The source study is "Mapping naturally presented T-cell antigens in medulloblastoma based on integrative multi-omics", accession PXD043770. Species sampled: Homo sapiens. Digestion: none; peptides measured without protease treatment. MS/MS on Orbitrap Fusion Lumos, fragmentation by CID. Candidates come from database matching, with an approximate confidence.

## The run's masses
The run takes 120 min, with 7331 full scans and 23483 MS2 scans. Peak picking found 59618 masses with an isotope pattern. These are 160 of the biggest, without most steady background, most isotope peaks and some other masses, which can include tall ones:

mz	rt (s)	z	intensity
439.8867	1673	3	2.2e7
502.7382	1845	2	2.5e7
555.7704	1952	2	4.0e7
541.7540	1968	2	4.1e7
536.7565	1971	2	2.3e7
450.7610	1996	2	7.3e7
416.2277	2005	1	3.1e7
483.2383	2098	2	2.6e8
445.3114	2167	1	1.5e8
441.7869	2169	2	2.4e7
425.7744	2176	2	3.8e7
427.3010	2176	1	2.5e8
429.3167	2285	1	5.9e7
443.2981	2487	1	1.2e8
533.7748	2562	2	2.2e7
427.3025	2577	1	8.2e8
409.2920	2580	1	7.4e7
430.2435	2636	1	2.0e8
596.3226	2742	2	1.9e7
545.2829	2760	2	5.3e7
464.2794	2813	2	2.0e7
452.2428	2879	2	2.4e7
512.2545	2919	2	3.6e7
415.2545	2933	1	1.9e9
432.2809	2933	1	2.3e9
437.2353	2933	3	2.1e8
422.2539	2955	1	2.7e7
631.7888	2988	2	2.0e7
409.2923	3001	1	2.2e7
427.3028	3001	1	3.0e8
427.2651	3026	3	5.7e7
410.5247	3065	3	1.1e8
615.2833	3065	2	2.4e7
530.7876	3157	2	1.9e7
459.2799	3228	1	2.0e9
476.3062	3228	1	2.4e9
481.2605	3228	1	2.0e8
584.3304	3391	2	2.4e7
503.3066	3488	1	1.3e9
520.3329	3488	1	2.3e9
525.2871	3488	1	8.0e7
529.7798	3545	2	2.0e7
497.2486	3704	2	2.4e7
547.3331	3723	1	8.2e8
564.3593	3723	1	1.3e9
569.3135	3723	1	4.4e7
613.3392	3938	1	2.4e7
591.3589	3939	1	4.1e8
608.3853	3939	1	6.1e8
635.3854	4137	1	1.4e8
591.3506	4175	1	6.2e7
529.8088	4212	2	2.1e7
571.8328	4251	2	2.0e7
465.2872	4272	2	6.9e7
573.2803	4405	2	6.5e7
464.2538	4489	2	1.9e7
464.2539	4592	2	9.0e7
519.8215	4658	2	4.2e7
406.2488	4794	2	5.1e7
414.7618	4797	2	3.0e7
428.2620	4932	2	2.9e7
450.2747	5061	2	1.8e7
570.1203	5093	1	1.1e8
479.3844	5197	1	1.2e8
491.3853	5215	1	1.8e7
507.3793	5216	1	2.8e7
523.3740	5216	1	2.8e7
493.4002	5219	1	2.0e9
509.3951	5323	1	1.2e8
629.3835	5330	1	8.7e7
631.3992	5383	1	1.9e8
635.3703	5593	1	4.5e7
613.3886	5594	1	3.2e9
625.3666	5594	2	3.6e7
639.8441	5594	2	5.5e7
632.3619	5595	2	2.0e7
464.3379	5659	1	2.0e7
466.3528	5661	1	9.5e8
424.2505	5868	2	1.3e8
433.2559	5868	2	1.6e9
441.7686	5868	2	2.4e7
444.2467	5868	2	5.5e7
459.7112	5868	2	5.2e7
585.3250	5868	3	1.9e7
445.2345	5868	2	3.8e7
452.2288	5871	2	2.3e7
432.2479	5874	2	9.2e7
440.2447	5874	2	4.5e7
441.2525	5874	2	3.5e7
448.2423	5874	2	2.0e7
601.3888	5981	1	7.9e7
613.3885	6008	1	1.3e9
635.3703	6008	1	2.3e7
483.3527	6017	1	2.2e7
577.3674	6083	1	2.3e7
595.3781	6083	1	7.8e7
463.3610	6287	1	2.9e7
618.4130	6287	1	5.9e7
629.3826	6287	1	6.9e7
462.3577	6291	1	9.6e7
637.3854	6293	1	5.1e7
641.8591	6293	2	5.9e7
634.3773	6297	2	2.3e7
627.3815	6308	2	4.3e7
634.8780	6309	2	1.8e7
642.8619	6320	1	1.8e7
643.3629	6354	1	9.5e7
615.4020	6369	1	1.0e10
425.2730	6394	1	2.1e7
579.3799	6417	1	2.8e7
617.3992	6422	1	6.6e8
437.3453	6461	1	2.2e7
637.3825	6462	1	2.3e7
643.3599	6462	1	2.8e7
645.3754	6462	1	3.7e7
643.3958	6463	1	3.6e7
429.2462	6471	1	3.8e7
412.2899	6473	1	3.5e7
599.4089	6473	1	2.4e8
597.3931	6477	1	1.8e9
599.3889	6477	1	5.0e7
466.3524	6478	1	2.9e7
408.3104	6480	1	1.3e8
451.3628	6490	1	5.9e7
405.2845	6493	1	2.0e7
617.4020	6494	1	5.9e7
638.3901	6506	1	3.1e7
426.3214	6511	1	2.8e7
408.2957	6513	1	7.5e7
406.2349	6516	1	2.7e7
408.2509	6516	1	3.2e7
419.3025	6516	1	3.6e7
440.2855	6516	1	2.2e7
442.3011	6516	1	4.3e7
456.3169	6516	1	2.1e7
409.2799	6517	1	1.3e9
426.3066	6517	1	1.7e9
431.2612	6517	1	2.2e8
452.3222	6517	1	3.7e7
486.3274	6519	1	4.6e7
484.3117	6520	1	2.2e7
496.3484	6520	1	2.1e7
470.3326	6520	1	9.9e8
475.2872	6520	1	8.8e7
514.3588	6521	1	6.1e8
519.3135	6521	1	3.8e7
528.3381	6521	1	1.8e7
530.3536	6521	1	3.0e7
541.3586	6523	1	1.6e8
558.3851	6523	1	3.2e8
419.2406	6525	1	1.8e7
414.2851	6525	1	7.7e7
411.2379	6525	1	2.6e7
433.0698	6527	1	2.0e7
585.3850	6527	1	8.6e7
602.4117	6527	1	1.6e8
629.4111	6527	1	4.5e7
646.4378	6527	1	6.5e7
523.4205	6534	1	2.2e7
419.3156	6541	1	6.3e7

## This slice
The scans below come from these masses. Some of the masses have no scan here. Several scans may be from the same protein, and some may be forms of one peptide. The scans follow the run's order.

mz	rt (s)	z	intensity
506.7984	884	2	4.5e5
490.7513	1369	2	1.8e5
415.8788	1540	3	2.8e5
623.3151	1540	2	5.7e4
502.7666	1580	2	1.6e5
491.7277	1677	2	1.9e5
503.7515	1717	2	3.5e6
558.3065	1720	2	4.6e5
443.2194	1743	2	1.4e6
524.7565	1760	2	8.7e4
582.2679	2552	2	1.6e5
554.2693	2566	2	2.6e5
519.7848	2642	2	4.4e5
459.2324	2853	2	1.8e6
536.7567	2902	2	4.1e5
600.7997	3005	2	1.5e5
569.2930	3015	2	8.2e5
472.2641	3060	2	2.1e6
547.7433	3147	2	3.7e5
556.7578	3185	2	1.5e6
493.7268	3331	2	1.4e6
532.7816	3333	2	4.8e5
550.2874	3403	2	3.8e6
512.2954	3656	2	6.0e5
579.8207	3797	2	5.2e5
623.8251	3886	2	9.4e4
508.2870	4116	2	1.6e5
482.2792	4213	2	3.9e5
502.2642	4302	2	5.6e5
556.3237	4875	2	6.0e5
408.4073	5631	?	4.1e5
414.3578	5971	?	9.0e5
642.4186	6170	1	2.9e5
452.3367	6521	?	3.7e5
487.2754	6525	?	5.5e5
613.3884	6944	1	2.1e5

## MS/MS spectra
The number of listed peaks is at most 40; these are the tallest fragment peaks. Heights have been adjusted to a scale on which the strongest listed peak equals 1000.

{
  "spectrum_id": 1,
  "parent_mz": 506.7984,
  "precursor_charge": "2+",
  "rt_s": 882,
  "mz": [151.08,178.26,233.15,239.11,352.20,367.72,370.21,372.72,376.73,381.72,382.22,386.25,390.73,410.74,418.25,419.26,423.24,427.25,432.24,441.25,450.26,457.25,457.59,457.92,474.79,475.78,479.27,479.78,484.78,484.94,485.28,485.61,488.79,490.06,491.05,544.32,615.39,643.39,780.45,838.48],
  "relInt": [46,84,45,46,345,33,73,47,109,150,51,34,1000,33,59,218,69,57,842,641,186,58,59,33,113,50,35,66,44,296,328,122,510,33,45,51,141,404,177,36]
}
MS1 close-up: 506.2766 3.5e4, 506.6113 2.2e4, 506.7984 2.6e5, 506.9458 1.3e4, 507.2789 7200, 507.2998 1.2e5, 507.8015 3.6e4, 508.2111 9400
Matches:
1) RTKASVHTL - 0.99
Source protein: Pleiotropic regulator 1 (PLRG1, O43660)
Interpreted peaks: 233.15: y2, 239.11: HT internal, 352.20: y3-H2O, 370.21: y3, 381.72: b7-H2O^2+, 386.25: b3, 390.73: b7^2+, 432.24: b8-H2O^2+, 441.25: b8^2+, 544.32: b5, 615.39: a6, 643.39: b6, 780.45: b7, 838.48: y8-H2O

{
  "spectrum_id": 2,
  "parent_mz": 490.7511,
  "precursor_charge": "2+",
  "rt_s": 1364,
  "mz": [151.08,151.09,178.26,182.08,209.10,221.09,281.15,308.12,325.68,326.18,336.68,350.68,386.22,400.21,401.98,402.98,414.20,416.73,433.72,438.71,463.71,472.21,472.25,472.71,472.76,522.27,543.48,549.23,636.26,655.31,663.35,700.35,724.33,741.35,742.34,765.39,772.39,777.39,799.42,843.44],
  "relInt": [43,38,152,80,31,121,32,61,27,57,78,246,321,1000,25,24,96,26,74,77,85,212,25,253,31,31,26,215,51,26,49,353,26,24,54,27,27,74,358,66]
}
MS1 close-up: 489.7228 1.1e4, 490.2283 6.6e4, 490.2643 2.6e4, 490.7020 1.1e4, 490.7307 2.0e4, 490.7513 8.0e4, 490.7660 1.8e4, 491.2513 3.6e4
Matches:
1) HARTAYVY - 0.85
2) none of these - 0.15
Source protein: Transmembrane 6 superfamily member 1 (TM6SF1, Q9BZW5)
Interpreted peaks: 182.08: y1, 209.10: b2, 281.15: y2, 350.68: b6^2+, 400.21: b7^2+, 700.35: b6, 772.39: y6, 799.42: b7, 843.44: y7

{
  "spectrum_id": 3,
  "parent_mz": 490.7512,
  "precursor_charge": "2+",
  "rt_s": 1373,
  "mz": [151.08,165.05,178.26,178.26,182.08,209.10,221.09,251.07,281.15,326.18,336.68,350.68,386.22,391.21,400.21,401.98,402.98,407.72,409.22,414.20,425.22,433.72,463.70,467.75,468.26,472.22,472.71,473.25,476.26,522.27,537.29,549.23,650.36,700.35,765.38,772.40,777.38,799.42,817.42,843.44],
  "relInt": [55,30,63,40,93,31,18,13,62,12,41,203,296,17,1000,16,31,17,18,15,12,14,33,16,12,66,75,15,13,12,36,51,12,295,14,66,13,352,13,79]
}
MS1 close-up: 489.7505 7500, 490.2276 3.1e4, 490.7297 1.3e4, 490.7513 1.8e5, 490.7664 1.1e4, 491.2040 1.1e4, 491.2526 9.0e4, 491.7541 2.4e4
Same precursor as scan 2 and at about the same time. Shared peaks include that scan's b6, b6^2+, b7, b7^2+, y1, y2, y6 and y7.
Matches:
1) HARTAYVY - 0.98
Source protein: Transmembrane 6 superfamily member 1 (TM6SF1, Q9BZW5)
Interpreted peaks: 182.08: y1, 209.10: b2, 281.15: y2, 350.68: b6^2+, 391.21: b7-H2O^2+, 400.21: b7^2+, 537.29: b5, 700.35: b6, 772.40: y6, 799.42: b7, 843.44: y7

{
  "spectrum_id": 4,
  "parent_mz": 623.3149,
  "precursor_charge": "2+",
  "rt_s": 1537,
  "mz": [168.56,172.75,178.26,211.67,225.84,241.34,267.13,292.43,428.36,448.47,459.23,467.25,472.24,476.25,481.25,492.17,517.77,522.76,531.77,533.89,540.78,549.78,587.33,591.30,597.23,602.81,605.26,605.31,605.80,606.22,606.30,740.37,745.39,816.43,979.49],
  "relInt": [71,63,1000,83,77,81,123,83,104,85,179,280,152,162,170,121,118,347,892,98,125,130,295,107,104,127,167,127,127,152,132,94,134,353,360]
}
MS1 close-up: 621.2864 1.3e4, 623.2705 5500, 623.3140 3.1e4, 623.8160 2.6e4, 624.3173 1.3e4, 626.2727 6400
Matches:
1) RSTNKGTAYTF - 0.99
Source protein: Probable ATP-dependent RNA helicase DDX17 (DDX17, Q92841)
Interpreted peaks: 267.13: y2, 459.23: b4, 481.25: b9-H2O^2+, 531.77: b10-H2O^2+, 540.78: b10^2+, 587.33: b5, 745.39: b7, 816.43: b8, 979.49: b9

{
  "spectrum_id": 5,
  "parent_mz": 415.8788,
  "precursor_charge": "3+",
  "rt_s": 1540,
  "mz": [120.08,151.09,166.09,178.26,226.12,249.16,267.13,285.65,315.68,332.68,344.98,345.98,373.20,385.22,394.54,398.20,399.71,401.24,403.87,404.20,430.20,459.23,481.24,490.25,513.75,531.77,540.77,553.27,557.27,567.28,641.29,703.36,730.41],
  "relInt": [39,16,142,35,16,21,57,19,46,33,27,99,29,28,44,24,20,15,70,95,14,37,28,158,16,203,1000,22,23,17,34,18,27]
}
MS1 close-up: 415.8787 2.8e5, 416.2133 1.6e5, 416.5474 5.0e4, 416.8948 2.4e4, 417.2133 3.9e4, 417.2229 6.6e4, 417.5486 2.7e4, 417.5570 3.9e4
Same neutral mass as scan 4, in a different charge state and at about the same time. The peaks in common include that scan's b4, b10^2+ and y2.
Matches:
1) RSTNKGTAYTF - 0.99
Source protein: Probable ATP-dependent RNA helicase DDX17 (DDX17, Q92841)
Interpreted peaks: 120.08: imm F, 166.09: y1, 267.13: y2, 285.65: b5-NH3^2+, 373.20: b7^2+, 399.71: b8-H2O^2+, 430.20: y3, 459.23: b4, 481.24: b9-H2O^2+, 490.25: b9^2+, 531.77: b10-H2O^2+, 540.77: b10^2+, 641.29: y6-H2O

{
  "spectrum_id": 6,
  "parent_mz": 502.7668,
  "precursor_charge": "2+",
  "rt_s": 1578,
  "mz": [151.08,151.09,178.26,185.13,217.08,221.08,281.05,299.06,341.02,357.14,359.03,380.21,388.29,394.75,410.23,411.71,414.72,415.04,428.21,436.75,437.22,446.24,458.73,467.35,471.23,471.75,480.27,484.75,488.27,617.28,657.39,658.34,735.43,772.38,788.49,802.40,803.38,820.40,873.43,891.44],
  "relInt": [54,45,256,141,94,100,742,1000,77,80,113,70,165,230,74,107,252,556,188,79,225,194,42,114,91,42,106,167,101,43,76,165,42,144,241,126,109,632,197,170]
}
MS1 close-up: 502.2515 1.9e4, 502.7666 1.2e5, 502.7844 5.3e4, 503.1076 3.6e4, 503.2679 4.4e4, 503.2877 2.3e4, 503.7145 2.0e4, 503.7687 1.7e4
Matches:
1) IADKTENTL - 0.99
Source protein: PHD finger protein 3 (PHF3, Q92576)
Interpreted peaks: 185.13: b2, 428.21: b8-H2O^2+, 437.22: b8^2+, 658.34: b6, 772.38: b7, 802.40: y7-H2O, 803.38: y7-NH3, 820.40: y7, 873.43: b8, 891.44: y8

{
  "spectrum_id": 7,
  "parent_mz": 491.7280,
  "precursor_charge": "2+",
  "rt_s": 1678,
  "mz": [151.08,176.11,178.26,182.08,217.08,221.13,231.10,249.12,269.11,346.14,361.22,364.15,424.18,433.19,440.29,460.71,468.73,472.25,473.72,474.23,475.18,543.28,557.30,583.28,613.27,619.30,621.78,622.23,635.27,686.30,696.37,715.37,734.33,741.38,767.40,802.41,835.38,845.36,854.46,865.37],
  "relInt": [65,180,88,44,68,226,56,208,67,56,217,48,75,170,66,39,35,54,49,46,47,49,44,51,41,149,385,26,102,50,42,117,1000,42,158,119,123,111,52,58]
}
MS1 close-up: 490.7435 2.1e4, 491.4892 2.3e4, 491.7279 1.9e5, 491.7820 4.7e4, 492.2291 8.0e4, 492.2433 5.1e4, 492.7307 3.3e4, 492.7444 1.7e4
Matches:
1) FTDEESRV - 0.99
Source protein: Bcl-2-associated transcription factor 1 (BCLAF1, Q9NYF8)
Interpreted peaks: 221.13: a2, 249.12: b2, 346.14: b3-H2O, 361.22: y3, 364.15: b3, 424.18: b7-H2O^2+, 433.19: b7^2+, 472.25: y4-H2O, 475.18: b4-H2O, 619.30: y5, 622.23: b5, 734.33: y6, 835.38: y7, 865.37: b7
Likely interfering peptide: SEALRSASY, 2+, precursor 492.24. Ions: 182.08: y1, 217.08: b2, 269.11: y2, 557.30: b5, 583.28: y5, 696.37: y6, 715.37: b7, 767.40: y7, 802.41: b8

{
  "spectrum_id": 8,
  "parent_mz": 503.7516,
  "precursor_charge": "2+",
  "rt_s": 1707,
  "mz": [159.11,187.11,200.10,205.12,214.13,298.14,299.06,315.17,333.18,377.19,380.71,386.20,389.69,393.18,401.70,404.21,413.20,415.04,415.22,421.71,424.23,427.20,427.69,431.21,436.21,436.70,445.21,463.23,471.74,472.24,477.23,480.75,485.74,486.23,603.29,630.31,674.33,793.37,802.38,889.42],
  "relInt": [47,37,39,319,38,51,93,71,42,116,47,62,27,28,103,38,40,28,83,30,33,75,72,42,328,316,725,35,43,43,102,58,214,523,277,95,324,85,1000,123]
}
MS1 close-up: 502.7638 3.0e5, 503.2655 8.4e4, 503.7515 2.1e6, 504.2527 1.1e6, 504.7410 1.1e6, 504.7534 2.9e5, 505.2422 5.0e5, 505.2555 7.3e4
Matches:
1) GRYPEAQSV - 0.99
Source protein: DnaJ homolog subfamily C member 7 (DNAJC7, Q99615)
Interpreted peaks: 187.11: y2-H2O, 200.10: AQ internal, 205.12: y2, 214.13: b2, 298.14: PEA internal, 315.17: y3-H2O, 333.18: y3, 377.19: b3, 386.20: y4-H2O, 393.18: b7-NH3^2+, 401.70: b7^2+, 404.21: y4, 436.21: b8-H2O^2+, 436.70: b8-NH3^2+, 445.21: b8^2+, 603.29: b5, 630.31: y6, 674.33: b6, 793.37: y7, 802.38: b7, 889.42: b8

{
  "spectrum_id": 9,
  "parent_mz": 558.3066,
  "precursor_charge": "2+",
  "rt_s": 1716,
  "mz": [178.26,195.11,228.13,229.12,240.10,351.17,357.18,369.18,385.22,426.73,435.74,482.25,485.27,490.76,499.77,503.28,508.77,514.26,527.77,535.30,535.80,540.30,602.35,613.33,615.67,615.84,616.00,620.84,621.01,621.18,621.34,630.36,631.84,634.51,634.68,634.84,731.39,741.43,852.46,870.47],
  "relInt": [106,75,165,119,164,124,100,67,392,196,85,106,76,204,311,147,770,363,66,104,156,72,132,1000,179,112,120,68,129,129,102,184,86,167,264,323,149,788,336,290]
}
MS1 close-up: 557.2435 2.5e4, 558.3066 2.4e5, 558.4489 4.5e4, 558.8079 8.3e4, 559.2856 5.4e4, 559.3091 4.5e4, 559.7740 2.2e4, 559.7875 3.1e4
Matches:
1) RLDEVKEQV - 0.99
Source protein: Apolipoprotein E (APOE, P02649)
Interpreted peaks: 228.13: y2-H2O, 229.12: y2-NH3, 357.18: y3-H2O, 385.22: b3, 426.73: b7-H2O^2+, 435.74: b7^2+, 485.27: y4-H2O, 490.76: b8-H2O^2+, 499.77: b8^2+, 503.28: y4, 514.26: b4, 602.35: y5, 613.33: b5, 731.39: y6, 741.43: b6, 852.46: b7-H2O, 870.47: b7

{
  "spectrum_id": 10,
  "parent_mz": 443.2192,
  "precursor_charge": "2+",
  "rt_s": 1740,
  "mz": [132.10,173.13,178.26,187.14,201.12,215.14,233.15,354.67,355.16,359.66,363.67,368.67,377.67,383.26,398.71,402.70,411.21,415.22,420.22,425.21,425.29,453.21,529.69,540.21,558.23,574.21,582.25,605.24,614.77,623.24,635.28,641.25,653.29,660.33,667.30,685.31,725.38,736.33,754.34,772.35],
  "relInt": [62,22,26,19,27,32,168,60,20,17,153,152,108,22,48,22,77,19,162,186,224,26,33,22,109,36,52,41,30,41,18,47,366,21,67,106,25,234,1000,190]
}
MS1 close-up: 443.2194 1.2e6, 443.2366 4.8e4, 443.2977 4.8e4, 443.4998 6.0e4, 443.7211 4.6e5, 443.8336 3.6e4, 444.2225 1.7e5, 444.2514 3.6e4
Matches:
1) ISDHEATL - 0.65
2) LSDHEATL - 0.35
The I/L forms fit the peaks equally well.
Source protein: HLA class I histocompatibility antigen, alpha chain E (HLA-E, P13747) (or a close relative)
Interpreted peaks (top candidate): 132.10: y1, 173.13: a2, 201.12: b2, 215.14: y2-H2O, 233.15: y2, 368.67: b7-H2O^2+, 377.67: b7^2+, 415.22: y4-H2O, 453.21: b4, 582.25: b5, 635.28: b6-H2O, 653.29: b6, 667.30: y6-H2O, 685.31: y6, 736.33: b7-H2O, 754.34: b7, 772.35: y7

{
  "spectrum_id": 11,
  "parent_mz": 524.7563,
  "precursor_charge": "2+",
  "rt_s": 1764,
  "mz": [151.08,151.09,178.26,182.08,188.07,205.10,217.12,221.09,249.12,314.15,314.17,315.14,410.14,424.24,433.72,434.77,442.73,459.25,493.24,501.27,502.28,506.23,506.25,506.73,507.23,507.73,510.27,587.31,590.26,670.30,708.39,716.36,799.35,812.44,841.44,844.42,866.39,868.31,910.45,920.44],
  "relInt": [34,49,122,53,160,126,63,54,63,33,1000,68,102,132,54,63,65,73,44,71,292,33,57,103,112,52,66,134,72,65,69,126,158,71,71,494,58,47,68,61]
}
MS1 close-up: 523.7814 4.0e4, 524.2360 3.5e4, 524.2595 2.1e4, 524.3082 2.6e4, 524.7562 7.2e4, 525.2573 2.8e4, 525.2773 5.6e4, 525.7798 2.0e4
Matches:
1) KSGSVQEQW - 0.90
Source protein: Testis-expressed protein 10 (TEX10, Q9NXF1)
Interpreted peaks: 205.10: y1, 315.14: y2-H2O, 459.25: b5, 587.31: b6, 590.26: y4, 716.36: b7, 844.42: b8

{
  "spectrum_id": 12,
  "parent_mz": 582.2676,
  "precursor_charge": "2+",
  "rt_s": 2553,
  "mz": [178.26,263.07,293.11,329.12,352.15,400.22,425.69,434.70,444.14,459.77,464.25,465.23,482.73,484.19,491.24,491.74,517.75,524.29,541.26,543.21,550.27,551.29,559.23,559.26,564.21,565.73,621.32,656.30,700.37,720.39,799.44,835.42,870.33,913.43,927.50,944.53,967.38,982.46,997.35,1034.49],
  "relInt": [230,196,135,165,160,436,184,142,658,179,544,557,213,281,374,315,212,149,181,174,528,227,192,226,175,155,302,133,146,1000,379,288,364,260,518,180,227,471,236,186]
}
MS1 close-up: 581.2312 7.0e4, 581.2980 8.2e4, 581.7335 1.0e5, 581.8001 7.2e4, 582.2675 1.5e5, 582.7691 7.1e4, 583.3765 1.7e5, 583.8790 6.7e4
Matches:
1) YSEKIVDM(+15.99)Y - 0.99
Source protein: Myosin-11 (MYH11, P35749)
Interpreted peaks: 329.12: y2, 352.15: a3, 444.14: y3, 482.73: b8-H2O^2+, 543.21: y4, 550.27: parent-CH4SO^2+, 621.32: b5, 656.30: y5, 720.39: b6, 835.42: b7, 913.43: y7, 982.46: b8

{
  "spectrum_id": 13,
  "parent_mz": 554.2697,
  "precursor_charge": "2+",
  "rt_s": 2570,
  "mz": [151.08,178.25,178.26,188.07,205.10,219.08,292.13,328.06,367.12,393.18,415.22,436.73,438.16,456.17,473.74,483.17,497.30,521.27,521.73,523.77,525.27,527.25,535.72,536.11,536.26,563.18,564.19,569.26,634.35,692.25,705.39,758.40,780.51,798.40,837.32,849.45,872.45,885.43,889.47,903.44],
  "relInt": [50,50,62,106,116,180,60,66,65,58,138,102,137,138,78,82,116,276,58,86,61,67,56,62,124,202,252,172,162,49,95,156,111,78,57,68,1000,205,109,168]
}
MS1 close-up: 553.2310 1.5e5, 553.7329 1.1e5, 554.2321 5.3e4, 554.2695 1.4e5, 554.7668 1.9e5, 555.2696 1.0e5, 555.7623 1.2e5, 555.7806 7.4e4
Matches:
1) EEGSALKTSW - 0.99
Source protein: Nestin (NES, P48681)
Interpreted peaks: 205.10: y1, 292.13: y2, 393.18: y3, 456.17: b5-H2O, 521.27: y4, 569.26: b6-H2O, 634.35: y5, 705.39: y6, 798.40: b8-H2O, 849.45: y8, 885.43: b9-H2O, 903.44: b9

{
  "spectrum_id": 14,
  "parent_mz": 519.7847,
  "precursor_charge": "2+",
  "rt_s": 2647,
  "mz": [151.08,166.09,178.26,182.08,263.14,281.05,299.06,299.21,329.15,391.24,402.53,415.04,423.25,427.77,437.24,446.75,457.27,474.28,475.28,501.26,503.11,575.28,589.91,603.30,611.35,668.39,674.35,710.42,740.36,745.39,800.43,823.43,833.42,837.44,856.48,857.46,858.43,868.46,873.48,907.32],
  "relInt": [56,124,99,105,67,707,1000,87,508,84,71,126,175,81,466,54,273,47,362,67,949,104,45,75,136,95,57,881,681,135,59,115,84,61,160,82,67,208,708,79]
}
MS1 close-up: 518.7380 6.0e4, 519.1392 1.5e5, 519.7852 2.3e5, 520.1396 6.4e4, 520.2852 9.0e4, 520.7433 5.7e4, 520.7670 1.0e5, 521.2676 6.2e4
Matches:
1) VAKPSQVYF - 0.99
Source protein: Integrin alpha-6 (ITGA6, P23229)
Interpreted peaks: 166.09: y1, 263.14: VY internal, 299.21: b3, 329.15: y2, 437.24: b8^2+, 575.28: PSQVY internal, 611.35: b6, 710.42: b7, 740.36: y6, 868.46: y7, 873.48: b8

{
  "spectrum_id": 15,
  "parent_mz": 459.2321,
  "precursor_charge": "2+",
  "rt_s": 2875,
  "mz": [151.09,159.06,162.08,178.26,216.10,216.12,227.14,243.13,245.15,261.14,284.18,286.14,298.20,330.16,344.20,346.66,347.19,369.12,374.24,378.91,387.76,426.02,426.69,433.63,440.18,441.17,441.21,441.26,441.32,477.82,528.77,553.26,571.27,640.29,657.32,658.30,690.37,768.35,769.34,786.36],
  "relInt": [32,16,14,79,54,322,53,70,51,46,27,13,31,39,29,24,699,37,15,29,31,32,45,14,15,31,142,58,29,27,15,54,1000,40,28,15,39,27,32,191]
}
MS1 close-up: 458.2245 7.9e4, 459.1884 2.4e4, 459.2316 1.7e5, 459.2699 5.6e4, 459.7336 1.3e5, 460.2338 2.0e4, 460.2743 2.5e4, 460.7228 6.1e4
Matches:
1) IGDEGVSQL - 0.90
Source protein: MHC class II transactivator (CIITA, P33076)
Interpreted peaks: 216.10: SQ internal, 243.13: y2-NH3, 286.14: b3, 330.16: y3-NH3, 347.19: y3, 553.26: b6-H2O, 571.27: b6, 640.29: b7-H2O, 658.30: b7, 768.35: b8-H2O, 769.34: b8-NH3, 786.36: b8

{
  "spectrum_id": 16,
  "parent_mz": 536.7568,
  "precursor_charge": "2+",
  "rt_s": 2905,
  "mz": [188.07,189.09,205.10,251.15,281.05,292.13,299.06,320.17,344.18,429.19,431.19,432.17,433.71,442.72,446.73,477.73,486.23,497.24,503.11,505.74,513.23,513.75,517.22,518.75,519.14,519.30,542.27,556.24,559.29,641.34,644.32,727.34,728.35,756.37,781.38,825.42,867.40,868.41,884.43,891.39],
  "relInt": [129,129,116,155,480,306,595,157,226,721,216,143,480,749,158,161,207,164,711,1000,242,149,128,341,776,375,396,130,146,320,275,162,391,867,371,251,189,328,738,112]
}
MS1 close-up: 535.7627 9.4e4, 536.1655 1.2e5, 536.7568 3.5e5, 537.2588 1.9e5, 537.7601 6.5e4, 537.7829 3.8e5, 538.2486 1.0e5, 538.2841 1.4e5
Matches:
1) TSQDVLHSW - 0.99
Source protein: Cytochrome c oxidase subunit 2 (MT-CO2, P00403)
Interpreted peaks: 189.09: b2, 205.10: y1, 251.15: LH internal, 292.13: y2, 429.19: y3, 432.17: b4, 433.71: y7-H2O^2+, 442.72: y7^2+, 486.23: y8^2+, 513.23: b5-H2O, 542.27: y4, 641.34: y5, 644.32: b6, 756.37: y6, 781.38: b7, 867.40: y7-NH3, 868.41: b8, 884.43: y7

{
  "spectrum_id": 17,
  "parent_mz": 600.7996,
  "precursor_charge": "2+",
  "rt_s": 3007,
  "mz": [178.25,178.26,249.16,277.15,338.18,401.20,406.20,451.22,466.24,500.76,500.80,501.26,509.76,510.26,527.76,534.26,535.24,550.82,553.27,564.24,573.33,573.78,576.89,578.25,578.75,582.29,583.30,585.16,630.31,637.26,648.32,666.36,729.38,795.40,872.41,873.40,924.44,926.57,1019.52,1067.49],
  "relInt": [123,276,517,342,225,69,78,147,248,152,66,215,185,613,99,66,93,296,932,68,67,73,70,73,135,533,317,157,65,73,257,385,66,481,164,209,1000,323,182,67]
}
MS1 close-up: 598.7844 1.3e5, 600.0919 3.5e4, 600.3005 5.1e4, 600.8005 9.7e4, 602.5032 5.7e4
Matches:
1) YLEELSQRY - 0.99
Source protein: SUN domain-containing ossification factor (SUCO, Q9UBS9)
Interpreted peaks: 249.16: a2, 277.15: b2, 338.18: y2, 406.20: b3, 466.24: y3, 501.26: b8-H2O^2+, 510.26: b8^2+, 535.24: b4, 553.27: y4, 630.31: b5-H2O, 648.32: b5, 666.36: y5, 795.40: y6, 924.44: y7, 1019.52: b8

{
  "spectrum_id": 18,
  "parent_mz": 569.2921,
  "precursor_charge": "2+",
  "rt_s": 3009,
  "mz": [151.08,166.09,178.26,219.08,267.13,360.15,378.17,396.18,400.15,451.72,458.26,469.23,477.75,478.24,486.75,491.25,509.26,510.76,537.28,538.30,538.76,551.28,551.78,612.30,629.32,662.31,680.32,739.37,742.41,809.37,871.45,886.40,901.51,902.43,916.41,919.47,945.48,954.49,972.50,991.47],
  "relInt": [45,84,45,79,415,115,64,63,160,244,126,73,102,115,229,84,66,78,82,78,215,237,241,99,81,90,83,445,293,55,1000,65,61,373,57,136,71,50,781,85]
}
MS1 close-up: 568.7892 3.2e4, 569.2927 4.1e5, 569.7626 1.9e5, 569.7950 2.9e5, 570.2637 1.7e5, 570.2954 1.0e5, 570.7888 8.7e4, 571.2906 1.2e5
Matches:
1) KSLEGNLETF - 0.99
Source protein: Nestin (NES, P48681)
Interpreted peaks: 166.09: y1, 267.13: y2, 378.17: y3-H2O, 396.18: y3, 458.26: b4, 477.75: b9-H2O^2+, 478.24: b9-NH3^2+, 486.75: b9^2+, 491.25: y4-H2O, 509.26: y4, 612.30: b6-NH3, 629.32: b6, 662.31: y6-H2O, 680.32: y6, 742.41: b7, 809.37: y7, 871.45: b8, 954.49: b9-H2O, 972.50: b9, 991.47: y9-H2O

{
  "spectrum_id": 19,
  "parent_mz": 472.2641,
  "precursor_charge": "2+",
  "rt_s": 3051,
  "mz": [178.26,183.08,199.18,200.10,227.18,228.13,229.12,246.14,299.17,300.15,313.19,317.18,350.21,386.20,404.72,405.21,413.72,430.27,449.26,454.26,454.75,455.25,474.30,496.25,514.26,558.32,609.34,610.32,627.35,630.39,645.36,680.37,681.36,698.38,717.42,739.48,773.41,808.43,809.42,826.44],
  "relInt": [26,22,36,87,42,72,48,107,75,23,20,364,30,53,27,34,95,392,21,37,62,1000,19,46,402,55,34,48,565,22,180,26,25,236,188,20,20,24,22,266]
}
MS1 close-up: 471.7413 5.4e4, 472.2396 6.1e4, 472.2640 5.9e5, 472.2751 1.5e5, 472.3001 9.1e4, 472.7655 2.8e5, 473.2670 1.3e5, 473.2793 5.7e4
Matches:
1) GLQSQIAQV - 0.99
Source protein: Nestin (NES, P48681)
Interpreted peaks: 200.10: AQ internal, 228.13: y2-H2O, 229.12: y2-NH3, 246.14: y2, 299.17: b3, 300.15: y3-NH3, 313.19: QIA internal, 317.18: y3, 386.20: b4, 430.27: y4, 496.25: b5-H2O, 514.26: b5, 558.32: y5, 609.34: b6-H2O, 610.32: b6-NH3, 627.35: b6, 645.36: y6, 680.37: b7-H2O, 681.36: b7-NH3, 698.38: b7, 773.41: y7, 808.43: b8-H2O, 809.42: b8-NH3, 826.44: b8

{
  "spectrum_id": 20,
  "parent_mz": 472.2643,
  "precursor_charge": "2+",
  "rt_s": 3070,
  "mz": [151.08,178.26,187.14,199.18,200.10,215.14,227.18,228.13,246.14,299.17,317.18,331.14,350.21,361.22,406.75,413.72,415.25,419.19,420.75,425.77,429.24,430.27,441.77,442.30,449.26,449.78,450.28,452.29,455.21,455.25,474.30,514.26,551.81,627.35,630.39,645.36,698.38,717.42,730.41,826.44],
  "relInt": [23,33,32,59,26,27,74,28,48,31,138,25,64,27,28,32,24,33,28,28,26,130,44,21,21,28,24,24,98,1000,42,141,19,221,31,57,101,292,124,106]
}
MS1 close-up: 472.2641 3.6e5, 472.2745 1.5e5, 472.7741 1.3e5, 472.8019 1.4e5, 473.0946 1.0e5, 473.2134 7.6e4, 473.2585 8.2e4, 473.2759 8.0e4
The same precursor as scan 19 and at about the same time. Shared peaks include that scan's b5, b6, b7, b8, y2, y3, y4 and y6.
Matches:
1) GLQSQIAQV - 0.99
Source protein: Nestin (NES, P48681)
Interpreted peaks: 228.13: y2-H2O, 246.14: y2, 299.17: b3, 317.18: y3, 430.27: y4, 514.26: b5, 627.35: b6, 645.36: y6, 698.38: b7, 826.44: b8

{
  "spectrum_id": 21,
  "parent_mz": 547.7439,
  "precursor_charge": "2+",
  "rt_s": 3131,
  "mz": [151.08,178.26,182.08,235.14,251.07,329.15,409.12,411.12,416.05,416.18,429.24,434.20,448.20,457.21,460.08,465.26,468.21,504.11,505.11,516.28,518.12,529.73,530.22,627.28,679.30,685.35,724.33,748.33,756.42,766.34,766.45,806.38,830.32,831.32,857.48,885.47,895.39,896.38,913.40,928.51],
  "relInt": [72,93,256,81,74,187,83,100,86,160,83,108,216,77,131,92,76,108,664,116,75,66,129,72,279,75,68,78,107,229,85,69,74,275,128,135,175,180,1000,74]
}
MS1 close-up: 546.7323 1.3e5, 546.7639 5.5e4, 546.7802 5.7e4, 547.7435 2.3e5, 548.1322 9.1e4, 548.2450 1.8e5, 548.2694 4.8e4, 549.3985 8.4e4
Matches:
1) PTDGPPNSFY - 0.99
Source protein: F-box/WD repeat-containing protein 11 (FBXW11, Q9UKB1)
Interpreted peaks: 182.08: y1, 329.15: y2, 416.18: y3, 468.21: b5, 530.22: y4, 627.28: y5, 679.30: b7, 724.33: y6, 748.33: b8-H2O, 766.34: b8, 895.39: b9-H2O, 896.38: y8, 913.40: b9

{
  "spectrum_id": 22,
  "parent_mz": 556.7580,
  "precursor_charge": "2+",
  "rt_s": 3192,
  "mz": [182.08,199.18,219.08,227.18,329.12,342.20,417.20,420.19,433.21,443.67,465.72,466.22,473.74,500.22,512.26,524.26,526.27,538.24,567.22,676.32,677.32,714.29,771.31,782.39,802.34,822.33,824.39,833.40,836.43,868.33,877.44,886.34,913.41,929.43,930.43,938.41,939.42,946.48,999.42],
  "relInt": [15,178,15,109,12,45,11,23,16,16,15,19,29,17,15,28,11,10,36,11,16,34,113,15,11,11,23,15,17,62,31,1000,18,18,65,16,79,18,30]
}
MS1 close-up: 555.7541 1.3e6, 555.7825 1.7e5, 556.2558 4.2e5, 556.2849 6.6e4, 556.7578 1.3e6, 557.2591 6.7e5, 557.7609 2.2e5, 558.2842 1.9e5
Matches:
1) IIDGFM(+15.99)THY - 0.99
Source protein: Transmembrane 6 superfamily member 1 (TM6SF1, Q9BZW5)
Interpreted peaks: 182.08: y1, 199.18: a2, 227.18: b2, 342.20: b3, 420.19: y3, 433.21: IDGF internal, 443.67: y7^2+, 466.22: b8^2+, 500.22: y8^2+, 567.22: y4, 714.29: y5, 771.31: y6, 868.33: y7-H2O, 886.34: y7, 999.42: y8

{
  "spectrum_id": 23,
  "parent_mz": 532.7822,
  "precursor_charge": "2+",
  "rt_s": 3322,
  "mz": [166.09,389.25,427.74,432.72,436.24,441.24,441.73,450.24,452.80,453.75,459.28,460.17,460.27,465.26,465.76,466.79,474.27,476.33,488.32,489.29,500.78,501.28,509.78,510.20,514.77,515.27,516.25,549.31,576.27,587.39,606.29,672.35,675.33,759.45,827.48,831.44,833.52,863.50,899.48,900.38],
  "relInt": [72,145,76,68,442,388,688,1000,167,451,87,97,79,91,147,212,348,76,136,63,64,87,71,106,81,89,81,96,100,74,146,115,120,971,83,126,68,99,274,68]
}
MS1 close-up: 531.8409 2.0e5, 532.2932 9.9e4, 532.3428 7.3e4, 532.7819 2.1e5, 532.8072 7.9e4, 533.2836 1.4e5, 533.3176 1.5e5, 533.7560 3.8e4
Matches:
1) GTM(+15.99)PLRNIF - 0.99
Source protein: Very-long-chain enoyl-CoA reductase (TECR, Q9NZ01)
Interpreted peaks: 166.09: y1, 441.24: b8-H2O^2+, 441.73: b8-NH3^2+, 450.24: b8^2+, 453.75: y7^2+, 500.78: parent-CH4SO^2+, 516.25: b5, 549.31: y4, 672.35: b6, 759.45: y6, 899.48: b8

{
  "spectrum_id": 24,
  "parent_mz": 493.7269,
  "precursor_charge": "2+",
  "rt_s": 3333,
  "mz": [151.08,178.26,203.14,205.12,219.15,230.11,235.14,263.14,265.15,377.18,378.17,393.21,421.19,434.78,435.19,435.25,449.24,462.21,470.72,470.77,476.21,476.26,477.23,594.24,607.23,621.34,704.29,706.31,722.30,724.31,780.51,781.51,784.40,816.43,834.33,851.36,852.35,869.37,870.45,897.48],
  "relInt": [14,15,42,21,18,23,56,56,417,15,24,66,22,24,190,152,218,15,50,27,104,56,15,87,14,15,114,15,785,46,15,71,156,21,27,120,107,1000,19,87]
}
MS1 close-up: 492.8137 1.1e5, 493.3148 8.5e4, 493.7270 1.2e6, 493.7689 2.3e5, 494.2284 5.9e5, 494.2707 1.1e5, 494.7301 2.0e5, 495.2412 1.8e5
Matches:
1) YVDDTQFV - 0.99
Source protein: HLA class I histocompatibility antigen, alpha chain E (HLA-E, P13747) (or a close relative)
Interpreted peaks: 230.11: TQ internal, 235.14: a2, 263.14: b2, 265.15: y2, 377.18: TQF internal, 378.17: b3, 393.21: y3, 477.23: y4-NH3, 594.24: b5, 704.29: b6-H2O, 706.31: y6-H2O, 722.30: b6, 724.31: y6, 851.36: b7-H2O, 869.37: b7

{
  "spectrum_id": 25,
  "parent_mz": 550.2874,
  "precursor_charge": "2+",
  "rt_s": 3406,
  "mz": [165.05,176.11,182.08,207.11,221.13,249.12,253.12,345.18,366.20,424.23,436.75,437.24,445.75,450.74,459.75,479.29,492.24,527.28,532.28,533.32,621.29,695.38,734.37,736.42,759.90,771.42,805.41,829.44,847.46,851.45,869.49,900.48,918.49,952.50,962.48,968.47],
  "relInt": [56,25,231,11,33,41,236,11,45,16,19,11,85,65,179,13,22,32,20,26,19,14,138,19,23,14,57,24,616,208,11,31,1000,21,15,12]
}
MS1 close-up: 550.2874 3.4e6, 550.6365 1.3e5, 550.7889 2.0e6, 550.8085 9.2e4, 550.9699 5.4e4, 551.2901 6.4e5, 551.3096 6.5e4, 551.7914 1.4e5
Matches:
1) FTDKELLAY - 0.99
Source protein: ATP-dependent translocase ABCB1 (ABCB1, P08183)
Interpreted peaks: 182.08: y1, 221.13: a2, 249.12: b2, 253.12: y2, 345.18: TDK internal, 366.20: y3, 424.23: b7^2+, 450.74: b8-H2O^2+, 459.75: b8^2+, 479.29: y4, 492.24: b4, 621.29: b5, 734.37: b6, 736.42: y6, 829.44: b7-H2O, 847.46: b7, 851.45: y7, 900.48: b8-H2O, 918.49: b8, 952.50: y8

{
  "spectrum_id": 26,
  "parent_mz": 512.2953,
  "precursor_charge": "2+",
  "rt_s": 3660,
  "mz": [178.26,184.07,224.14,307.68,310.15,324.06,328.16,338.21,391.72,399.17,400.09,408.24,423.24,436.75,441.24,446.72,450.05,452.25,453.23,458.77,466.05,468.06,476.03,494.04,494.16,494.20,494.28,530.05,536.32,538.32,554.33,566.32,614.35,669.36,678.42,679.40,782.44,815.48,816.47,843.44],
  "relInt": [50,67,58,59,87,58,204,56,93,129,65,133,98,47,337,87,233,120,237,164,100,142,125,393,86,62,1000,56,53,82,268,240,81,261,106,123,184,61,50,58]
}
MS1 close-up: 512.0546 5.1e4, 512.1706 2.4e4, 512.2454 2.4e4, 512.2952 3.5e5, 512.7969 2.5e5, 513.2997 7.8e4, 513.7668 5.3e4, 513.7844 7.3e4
Matches:
1) QLIDIIHTA - 0.99
Source protein: Testis-expressed protein 10 (TEX10, Q9NXF1)
Interpreted peaks: 224.14: b2-H2O, 310.15: y3-H2O, 328.16: y3, 338.21: b3-NH3, 391.72: y7^2+, 408.24: b7-H2O^2+, 423.24: y4-H2O, 441.24: y4, 452.25: b4-H2O, 453.23: b4-NH3, 458.77: b8-H2O^2+, 536.32: y5-H2O, 554.33: y5, 566.32: b5-NH3, 669.36: y6, 678.42: b6-H2O, 679.40: b6-NH3, 782.44: y7, 815.48: b7-H2O, 816.47: b7-NH3

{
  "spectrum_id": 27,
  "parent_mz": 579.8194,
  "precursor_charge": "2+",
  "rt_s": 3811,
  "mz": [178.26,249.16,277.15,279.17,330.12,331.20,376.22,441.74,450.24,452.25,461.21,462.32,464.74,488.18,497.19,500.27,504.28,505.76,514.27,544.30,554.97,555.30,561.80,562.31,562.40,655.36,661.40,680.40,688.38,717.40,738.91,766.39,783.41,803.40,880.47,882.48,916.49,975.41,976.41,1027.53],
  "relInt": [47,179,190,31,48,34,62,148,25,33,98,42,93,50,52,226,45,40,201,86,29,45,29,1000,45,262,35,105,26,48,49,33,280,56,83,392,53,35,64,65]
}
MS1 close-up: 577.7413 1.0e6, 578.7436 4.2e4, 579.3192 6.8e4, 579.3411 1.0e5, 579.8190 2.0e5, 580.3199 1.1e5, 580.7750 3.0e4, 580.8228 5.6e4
Matches:
1) YLVQGRYFL - 0.99
Source protein: Paladin (PALD1, Q9ULE6)
Interpreted peaks: 249.16: a2, 277.15: b2, 279.17: y2, 376.22: b3, 441.74: y7^2+, 504.28: b4, 505.76: b8-NH3^2+, 514.27: b8^2+, 655.36: y5, 717.40: b6, 766.39: y6-NH3, 783.41: y6, 880.47: b7, 882.48: y7, 1027.53: b8

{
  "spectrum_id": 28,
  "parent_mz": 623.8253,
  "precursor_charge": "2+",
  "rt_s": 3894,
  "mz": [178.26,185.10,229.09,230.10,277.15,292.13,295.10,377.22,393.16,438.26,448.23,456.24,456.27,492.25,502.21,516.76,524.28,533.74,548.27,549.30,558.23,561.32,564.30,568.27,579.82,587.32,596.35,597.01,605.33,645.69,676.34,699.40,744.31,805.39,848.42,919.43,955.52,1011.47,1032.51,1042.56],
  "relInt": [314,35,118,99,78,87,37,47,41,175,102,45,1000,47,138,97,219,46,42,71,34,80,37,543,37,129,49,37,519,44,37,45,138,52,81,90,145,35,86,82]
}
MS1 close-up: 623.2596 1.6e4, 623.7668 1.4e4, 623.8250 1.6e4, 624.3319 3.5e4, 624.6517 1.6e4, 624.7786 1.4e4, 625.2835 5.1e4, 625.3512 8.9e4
Matches:
1) LTLNEDLRSW - 0.99
Source protein: HLA class I histocompatibility antigen, alpha chain E (HLA-E, P13747)
Interpreted peaks: 292.13: y2, 448.23: y3, 516.76: y8^2+, 561.32: y4, 676.34: y5, 805.39: y6, 919.43: y7, 955.52: b8, 1032.51: y8, 1042.56: b9

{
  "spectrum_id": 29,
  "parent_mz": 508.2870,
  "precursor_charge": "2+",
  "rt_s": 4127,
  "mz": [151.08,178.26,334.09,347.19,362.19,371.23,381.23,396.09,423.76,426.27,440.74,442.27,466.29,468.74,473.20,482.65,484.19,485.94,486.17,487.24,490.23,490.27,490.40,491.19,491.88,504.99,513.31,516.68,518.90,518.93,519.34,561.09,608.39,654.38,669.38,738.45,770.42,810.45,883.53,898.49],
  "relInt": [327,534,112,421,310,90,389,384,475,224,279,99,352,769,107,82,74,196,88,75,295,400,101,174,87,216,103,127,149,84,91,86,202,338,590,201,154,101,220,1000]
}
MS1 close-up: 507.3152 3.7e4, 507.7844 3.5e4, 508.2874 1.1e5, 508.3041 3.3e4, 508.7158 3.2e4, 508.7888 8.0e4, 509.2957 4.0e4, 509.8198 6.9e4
Matches:
1) VLVEDLTQV - 0.50
2) none of these - 0.50
Source protein: Zinc finger and SCAN domain-containing protein 22 (ZSCAN22, P10073), if the peptide is right
Interpreted peaks: 347.19: y3, 442.27: y4-H2O, 669.38: b6, 770.42: b7, 898.49: b8

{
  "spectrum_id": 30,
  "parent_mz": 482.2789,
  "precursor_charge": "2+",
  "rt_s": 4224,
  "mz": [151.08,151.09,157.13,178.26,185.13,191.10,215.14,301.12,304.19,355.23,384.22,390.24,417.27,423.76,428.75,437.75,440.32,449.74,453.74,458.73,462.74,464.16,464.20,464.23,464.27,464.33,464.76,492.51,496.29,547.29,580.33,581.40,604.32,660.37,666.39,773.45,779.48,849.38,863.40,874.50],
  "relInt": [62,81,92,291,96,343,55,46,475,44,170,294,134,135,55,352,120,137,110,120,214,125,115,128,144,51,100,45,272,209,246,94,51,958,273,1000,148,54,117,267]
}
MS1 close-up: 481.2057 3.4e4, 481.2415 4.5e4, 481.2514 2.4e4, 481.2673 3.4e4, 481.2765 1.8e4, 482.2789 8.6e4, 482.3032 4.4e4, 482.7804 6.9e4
Matches:
1) ALAQYLITA - 0.99
Source protein: Poly(rC)-binding protein 4 (PCBP4, P57723)
Interpreted peaks: 157.13: a2, 185.13: b2, 191.10: y2, 215.14: IT internal, 304.19: y3, 384.22: b4, 417.27: y4, 547.29: b5, 580.33: y5, 660.37: b6, 773.45: b7, 874.50: b8
Likely interfering peptide: ALLGILQHV, 2+, precursor 482.30. Ions: 355.23: b4, 496.29: y4, 581.40: b6, 666.39: y6, 779.48: y7

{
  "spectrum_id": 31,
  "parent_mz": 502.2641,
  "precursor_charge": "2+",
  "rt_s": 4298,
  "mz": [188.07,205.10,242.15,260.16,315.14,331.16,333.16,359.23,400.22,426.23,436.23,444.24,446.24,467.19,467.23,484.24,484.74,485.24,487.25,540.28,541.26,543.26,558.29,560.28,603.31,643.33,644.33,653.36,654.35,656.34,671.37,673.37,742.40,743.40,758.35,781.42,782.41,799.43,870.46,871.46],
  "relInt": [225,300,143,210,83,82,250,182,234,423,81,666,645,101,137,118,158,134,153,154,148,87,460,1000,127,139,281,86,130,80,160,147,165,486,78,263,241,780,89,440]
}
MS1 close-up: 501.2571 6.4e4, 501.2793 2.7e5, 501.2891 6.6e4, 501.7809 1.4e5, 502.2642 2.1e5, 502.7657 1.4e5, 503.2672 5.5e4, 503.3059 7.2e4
Matches:
1) GTATLNIQW - 0.99
Source protein: Integrin alpha-6 (ITGA6, P23229)
Interpreted peaks: 205.10: y1, 242.15: IQ internal, 315.14: y2-H2O, 331.16: b4, 333.16: y2, 400.22: ATLN internal, 426.23: b5-H2O, 444.24: b5, 446.24: y3, 540.28: b6-H2O, 541.26: b6-NH3, 543.26: y4-NH3, 558.29: b6, 560.28: y4, 653.36: b7-H2O, 654.35: b7-NH3, 656.34: y5-NH3, 671.37: b7, 673.37: y5, 781.42: b8-H2O, 799.43: b8
Likely interfering peptide: ALSEELVQL, 2+, precursor 501.28. Ions: 260.16: y2, 359.23: y3, 643.33: b6, 742.40: b7, 870.46: b8

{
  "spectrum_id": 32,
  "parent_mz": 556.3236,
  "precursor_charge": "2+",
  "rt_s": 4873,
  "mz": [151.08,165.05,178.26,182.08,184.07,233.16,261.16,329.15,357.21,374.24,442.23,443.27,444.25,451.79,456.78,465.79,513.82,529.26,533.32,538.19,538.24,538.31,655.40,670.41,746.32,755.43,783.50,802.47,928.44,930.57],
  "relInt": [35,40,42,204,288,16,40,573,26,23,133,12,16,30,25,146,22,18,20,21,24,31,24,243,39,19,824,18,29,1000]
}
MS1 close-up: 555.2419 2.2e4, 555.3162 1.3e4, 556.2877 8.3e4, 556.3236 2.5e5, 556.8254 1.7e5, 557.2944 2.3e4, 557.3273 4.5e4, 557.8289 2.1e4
Matches:
1) KLDSLLLFY - 0.95
Source protein: Terminal nucleotidyltransferase 5A (TENT5A, Q96IP4)
Interpreted peaks: 182.08: y1, 233.16: LF-CO internal, 261.16: LF internal, 329.15: y2, 357.21: b3, 374.24: LLF internal, 442.23: y3, 444.25: b4, 456.78: b8-H2O^2+, 465.79: b8^2+, 670.41: b6, 755.43: y6, 783.50: b7, 930.57: b8

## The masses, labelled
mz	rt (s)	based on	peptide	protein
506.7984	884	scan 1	RTKASVHTL	PLRG1
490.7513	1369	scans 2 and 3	HARTAYVY	TM6SF1
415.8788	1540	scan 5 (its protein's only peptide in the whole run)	RSTNKGTAYTF	DDX17 (rests on one peptide)
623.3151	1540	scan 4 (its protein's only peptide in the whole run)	RSTNKGTAYTF	DDX17 (rests on one peptide)
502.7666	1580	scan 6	IADKTENTL	PHF3
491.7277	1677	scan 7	FTDEESRV	BCLAF1
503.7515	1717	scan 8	GRYPEAQSV	DNAJC7
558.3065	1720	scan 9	RLDEVKEQV	APOE
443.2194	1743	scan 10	ISDHEATL (I or L uncertain)	HLA-E (or a close relative)
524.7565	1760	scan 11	KSGSVQEQW	TEX10
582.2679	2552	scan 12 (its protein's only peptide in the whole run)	YSEKIVDM(+15.99)Y	MYH11 (rests on one peptide)
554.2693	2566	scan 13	EEGSALKTSW	NES
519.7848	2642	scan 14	VAKPSQVYF	ITGA6
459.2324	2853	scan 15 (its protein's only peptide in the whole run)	IGDEGVSQL	CIITA (rests on one peptide)
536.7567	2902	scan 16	TSQDVLHSW	MT-CO2
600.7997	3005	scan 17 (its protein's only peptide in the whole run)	YLEELSQRY	SUCO (rests on one peptide)
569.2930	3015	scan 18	KSLEGNLETF	NES
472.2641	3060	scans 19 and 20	GLQSQIAQV	NES
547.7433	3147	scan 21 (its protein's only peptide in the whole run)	PTDGPPNSFY	FBXW11 (rests on one peptide)
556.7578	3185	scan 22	IIDGFM(+15.99)THY	TM6SF1
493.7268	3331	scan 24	YVDDTQFV	HLA-E (or a close relative)
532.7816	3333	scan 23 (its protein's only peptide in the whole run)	GTM(+15.99)PLRNIF	TECR (rests on one peptide)
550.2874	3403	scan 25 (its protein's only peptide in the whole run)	FTDKELLAY	ABCB1 (rests on one peptide)
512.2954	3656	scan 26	QLIDIIHTA	TEX10
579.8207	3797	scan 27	YLVQGRYFL	PALD1
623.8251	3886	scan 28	LTLNEDLRSW	HLA-E
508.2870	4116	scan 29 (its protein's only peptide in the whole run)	VLVEDLTQV (uncertain)	ZSCAN22, if the peptide is right (rests on one peptide)
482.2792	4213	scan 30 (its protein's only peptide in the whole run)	ALAQYLITA	PCBP4 (rests on one peptide)
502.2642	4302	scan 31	GTATLNIQW	ITGA6
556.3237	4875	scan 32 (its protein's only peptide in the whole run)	KLDSLLLFY	TENT5A (rests on one peptide)
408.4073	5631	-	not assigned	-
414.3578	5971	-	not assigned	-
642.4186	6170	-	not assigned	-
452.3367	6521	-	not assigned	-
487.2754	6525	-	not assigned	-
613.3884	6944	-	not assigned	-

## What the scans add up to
- Scans 2, 3 and 22: 2 peptides of Transmembrane 6 superfamily member 1 (TM6SF1, Q9BZW5). These scans cover residues 87-95 and 318-325 of its 370 residues.
- Scans 10, 24 and 28: 3 peptides of HLA class I histocompatibility antigen, alpha chain E (HLA-E, P13747). These scans cover residues 48-55, 145-154 and 215-222 of its 358 residues. 2 of the peptides could also come from a close relative.
- Scans 11 and 26: 2 peptides of Testis-expressed protein 10 (TEX10, Q9NXF1). These scans cover residues 572-580 and 895-903 of its 929 residues.
- Scans 13, 18, 19 and 20: 3 peptides of Nestin (NES, P48681). These scans cover residues 273-281, 637-646 and 1582-1591 of its 1621 residues.
- Scans 14 and 31: 2 peptides of Integrin alpha-6 (ITGA6, P23229). These scans cover residues 841-849 and 886-894 of its 1130 residues.